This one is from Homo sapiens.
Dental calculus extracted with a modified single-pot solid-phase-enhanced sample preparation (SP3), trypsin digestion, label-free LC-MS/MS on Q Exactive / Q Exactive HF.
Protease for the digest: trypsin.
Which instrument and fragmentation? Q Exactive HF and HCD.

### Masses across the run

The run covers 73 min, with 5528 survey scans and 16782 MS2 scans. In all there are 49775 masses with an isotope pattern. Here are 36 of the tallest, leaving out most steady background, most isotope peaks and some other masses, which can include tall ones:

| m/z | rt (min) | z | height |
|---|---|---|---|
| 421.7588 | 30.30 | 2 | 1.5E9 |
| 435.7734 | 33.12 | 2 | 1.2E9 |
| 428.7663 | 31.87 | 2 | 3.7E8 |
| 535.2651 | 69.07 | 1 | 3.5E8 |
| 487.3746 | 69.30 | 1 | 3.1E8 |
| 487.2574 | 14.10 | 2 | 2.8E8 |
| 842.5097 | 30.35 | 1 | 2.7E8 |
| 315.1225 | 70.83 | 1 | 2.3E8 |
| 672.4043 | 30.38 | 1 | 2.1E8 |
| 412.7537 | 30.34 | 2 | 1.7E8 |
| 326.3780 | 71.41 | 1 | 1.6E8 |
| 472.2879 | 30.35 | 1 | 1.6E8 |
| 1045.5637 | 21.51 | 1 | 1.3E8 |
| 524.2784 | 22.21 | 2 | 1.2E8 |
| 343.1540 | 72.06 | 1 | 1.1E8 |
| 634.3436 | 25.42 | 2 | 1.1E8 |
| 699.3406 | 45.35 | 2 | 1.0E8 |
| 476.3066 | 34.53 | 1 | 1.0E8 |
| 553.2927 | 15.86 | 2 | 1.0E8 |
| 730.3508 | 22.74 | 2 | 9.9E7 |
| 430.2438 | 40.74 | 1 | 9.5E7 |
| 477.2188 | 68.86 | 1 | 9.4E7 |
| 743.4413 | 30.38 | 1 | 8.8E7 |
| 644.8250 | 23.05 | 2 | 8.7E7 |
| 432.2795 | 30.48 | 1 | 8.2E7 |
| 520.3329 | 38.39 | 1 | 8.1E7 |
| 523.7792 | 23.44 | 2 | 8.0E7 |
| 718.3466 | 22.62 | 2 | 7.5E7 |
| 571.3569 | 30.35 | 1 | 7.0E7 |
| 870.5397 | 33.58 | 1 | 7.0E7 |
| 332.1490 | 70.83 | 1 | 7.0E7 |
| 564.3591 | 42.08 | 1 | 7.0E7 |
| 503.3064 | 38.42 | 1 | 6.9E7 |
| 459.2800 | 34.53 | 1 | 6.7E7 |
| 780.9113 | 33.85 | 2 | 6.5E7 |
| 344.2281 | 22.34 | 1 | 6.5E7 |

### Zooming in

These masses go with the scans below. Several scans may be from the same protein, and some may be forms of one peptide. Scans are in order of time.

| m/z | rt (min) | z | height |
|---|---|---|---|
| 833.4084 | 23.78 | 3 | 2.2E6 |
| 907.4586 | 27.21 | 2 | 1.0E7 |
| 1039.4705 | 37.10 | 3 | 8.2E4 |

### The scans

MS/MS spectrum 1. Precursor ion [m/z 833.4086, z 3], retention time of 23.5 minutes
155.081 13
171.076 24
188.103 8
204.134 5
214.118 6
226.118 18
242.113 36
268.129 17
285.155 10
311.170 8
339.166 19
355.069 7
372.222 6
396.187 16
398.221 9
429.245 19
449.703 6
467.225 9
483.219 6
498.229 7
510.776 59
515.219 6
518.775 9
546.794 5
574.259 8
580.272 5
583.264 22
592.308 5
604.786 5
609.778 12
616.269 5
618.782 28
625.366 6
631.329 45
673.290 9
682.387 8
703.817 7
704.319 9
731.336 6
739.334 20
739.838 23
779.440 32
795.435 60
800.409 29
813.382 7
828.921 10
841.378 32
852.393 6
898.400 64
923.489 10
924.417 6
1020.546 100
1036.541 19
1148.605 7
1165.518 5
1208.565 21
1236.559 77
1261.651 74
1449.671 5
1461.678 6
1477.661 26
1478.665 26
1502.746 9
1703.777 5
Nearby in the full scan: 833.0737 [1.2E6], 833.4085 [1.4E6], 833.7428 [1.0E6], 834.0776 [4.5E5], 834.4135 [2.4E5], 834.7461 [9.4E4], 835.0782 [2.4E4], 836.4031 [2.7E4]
Assigned peaks:
* 1036.54 = y9
* 518.78 = y9^2
* 1461.68 = b15
* 731.34 = b15^2
Rank 1: SSSKESSPNSNPATSPGGIRFFSR picked at isotope +1 (0.30); another sequence or form (0.70)

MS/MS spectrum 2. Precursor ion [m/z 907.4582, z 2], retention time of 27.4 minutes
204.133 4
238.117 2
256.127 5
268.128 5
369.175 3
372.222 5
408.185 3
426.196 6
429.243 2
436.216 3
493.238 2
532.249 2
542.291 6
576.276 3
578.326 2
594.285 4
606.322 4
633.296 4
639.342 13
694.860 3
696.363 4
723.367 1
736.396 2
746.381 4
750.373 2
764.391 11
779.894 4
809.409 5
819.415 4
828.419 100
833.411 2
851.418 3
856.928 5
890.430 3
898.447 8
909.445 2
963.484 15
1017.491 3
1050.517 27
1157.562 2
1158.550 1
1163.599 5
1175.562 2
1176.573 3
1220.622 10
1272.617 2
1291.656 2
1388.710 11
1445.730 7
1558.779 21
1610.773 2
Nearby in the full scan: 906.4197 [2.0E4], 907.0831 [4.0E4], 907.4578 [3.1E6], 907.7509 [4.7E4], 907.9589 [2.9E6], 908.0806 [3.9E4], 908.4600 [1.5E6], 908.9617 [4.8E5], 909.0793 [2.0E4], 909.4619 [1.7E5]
Assigned peaks:
* 828.42 = y19^2
* 1050.52 = y12
* 1558.78 = y18
* 963.48 = y11
* 639.34 = y7
* 764.39 = b9
* 1220.62 = y14
* 898.45 = p-18^2
* 542.29 = y6
* 809.41 = y9
* 268.13 = internal GPP[Oxidation]
* 856.93 = y20^2
* 1163.60 = y13
* 372.22 = y4
* 256.13 = b3
* 779.89 = y18^2
* 204.13 = y2
* 696.36 = y8
* 746.38 = b9-18
* 819.42 = y19-18^2
* 633.30 = b8-18
* 594.29 = b7
* 851.42 = b10
* 890.43 = b11-18
* 1176.57 = b14 M+1
* 576.28 = b7-18
* 436.22 = internal PPGPS
* 429.24 = y5
* 493.24 = internal PPGPSG
* 1175.56 = b14
* 833.41 = b10-18
* 1610.77 = b19
* 1272.62 = b15
* 238.12 = b3-18
* 736.40 = a9
* 1157.56 = b14-18
* 1158.55 = b14-18 M+1
Rank 1: TGPPGPSGISGPP[Oxidation]GPP[Oxidation]GPAGK (0.75); another sequence or form (0.25)
Source protein: Collagen alpha-2(I) chain (COL1A2, P08123), if the peptide is right

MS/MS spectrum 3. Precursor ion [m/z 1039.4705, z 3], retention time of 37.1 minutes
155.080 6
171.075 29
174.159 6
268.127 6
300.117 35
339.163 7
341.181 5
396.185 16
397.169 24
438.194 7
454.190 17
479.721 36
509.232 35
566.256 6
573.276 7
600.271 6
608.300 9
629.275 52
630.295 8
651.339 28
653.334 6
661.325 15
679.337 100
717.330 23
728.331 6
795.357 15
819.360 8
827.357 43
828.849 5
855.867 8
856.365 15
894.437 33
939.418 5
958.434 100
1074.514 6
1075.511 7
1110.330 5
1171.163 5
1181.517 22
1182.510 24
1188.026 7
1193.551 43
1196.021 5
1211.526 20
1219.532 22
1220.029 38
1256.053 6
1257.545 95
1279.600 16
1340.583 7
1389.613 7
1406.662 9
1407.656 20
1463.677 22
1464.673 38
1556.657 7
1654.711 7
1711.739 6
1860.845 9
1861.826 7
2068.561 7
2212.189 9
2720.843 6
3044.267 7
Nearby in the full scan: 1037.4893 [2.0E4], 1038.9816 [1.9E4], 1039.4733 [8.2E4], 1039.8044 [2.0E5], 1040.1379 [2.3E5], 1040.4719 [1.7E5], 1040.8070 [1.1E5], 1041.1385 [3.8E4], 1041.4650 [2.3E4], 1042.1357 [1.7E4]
Assigned peaks:
* 679.34 = b8
* 958.43 = y10
* 1257.55 = y13
* 629.28 = y13^2
* 827.36 = y17^2
* 1193.55 = y13-64
* 1220.03 = y25^2 M+1
* 1464.67 = b16 M+1
* 479.72 = y10^2
* 509.23 = internal P[Oxidation]GPP[Oxidation]GA
* 300.12 = internal P[Oxidation]GE
* 894.44 = y10-64
* 171.08 = internal P[Oxidation]G
* 651.34 = a8
* 397.17 = internal PP[Oxidation]GE
* 717.33 = y7
* 1463.68 = b16
* 1219.53 = y25^2
* 396.19 = internal P[Oxidation]GPQ
* 795.36 = y17-64^2
* 661.33 = b8-18
* 856.37 = y18^2 M+1
* 1406.66 = b15
* 608.30 = b7
* 630.30 = y6
* 855.87 = y18^2
* 1556.66 = y16
* 1075.51 = b12 M+1
* 438.19 = internal P[Oxidation]GPP[Oxidation]G
* 339.16 = internal PP[Oxidation]GA
* 573.28 = y5
* 155.08 = internal GP
* 653.33 = y7-64
* 600.27 = internal P[Oxidation]GPQGF
* 268.13 = internal P[Oxidation]GP
* 1074.51 = b12
* 341.18 = b4
Rank 1: GLP[Oxidation]GPP[Oxidation]GAP[Oxidation]GPQGFQGPP[Oxidation]GEP[Oxidation]GEP[Oxidation]GASGPM[Oxidation]GPR (0.35); another sequence or form (0.65)
Source protein: Collagen alpha-1(I) chain (COL1A1, P02452), if the peptide is right

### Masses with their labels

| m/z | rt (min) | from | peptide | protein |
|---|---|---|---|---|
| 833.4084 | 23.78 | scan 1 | SSSKESSPNSNPATSPGGIRFFSR picked at isotope +1 (only a guess) | - |
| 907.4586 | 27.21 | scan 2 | TGPPGPSGISGPP[Oxidation]GPP[Oxidation]GPAGK (uncertain) | COL1A2, if the peptide is right |
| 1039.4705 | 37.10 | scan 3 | GLP[Oxidation]GPP[Oxidation]GAP[Oxidation]GPQGFQGPP[Oxidation]GEP[Oxidation]GEP[Oxidation]GASGPM[Oxidation]GPR (only a guess) | COL1A1, if the peptide is right |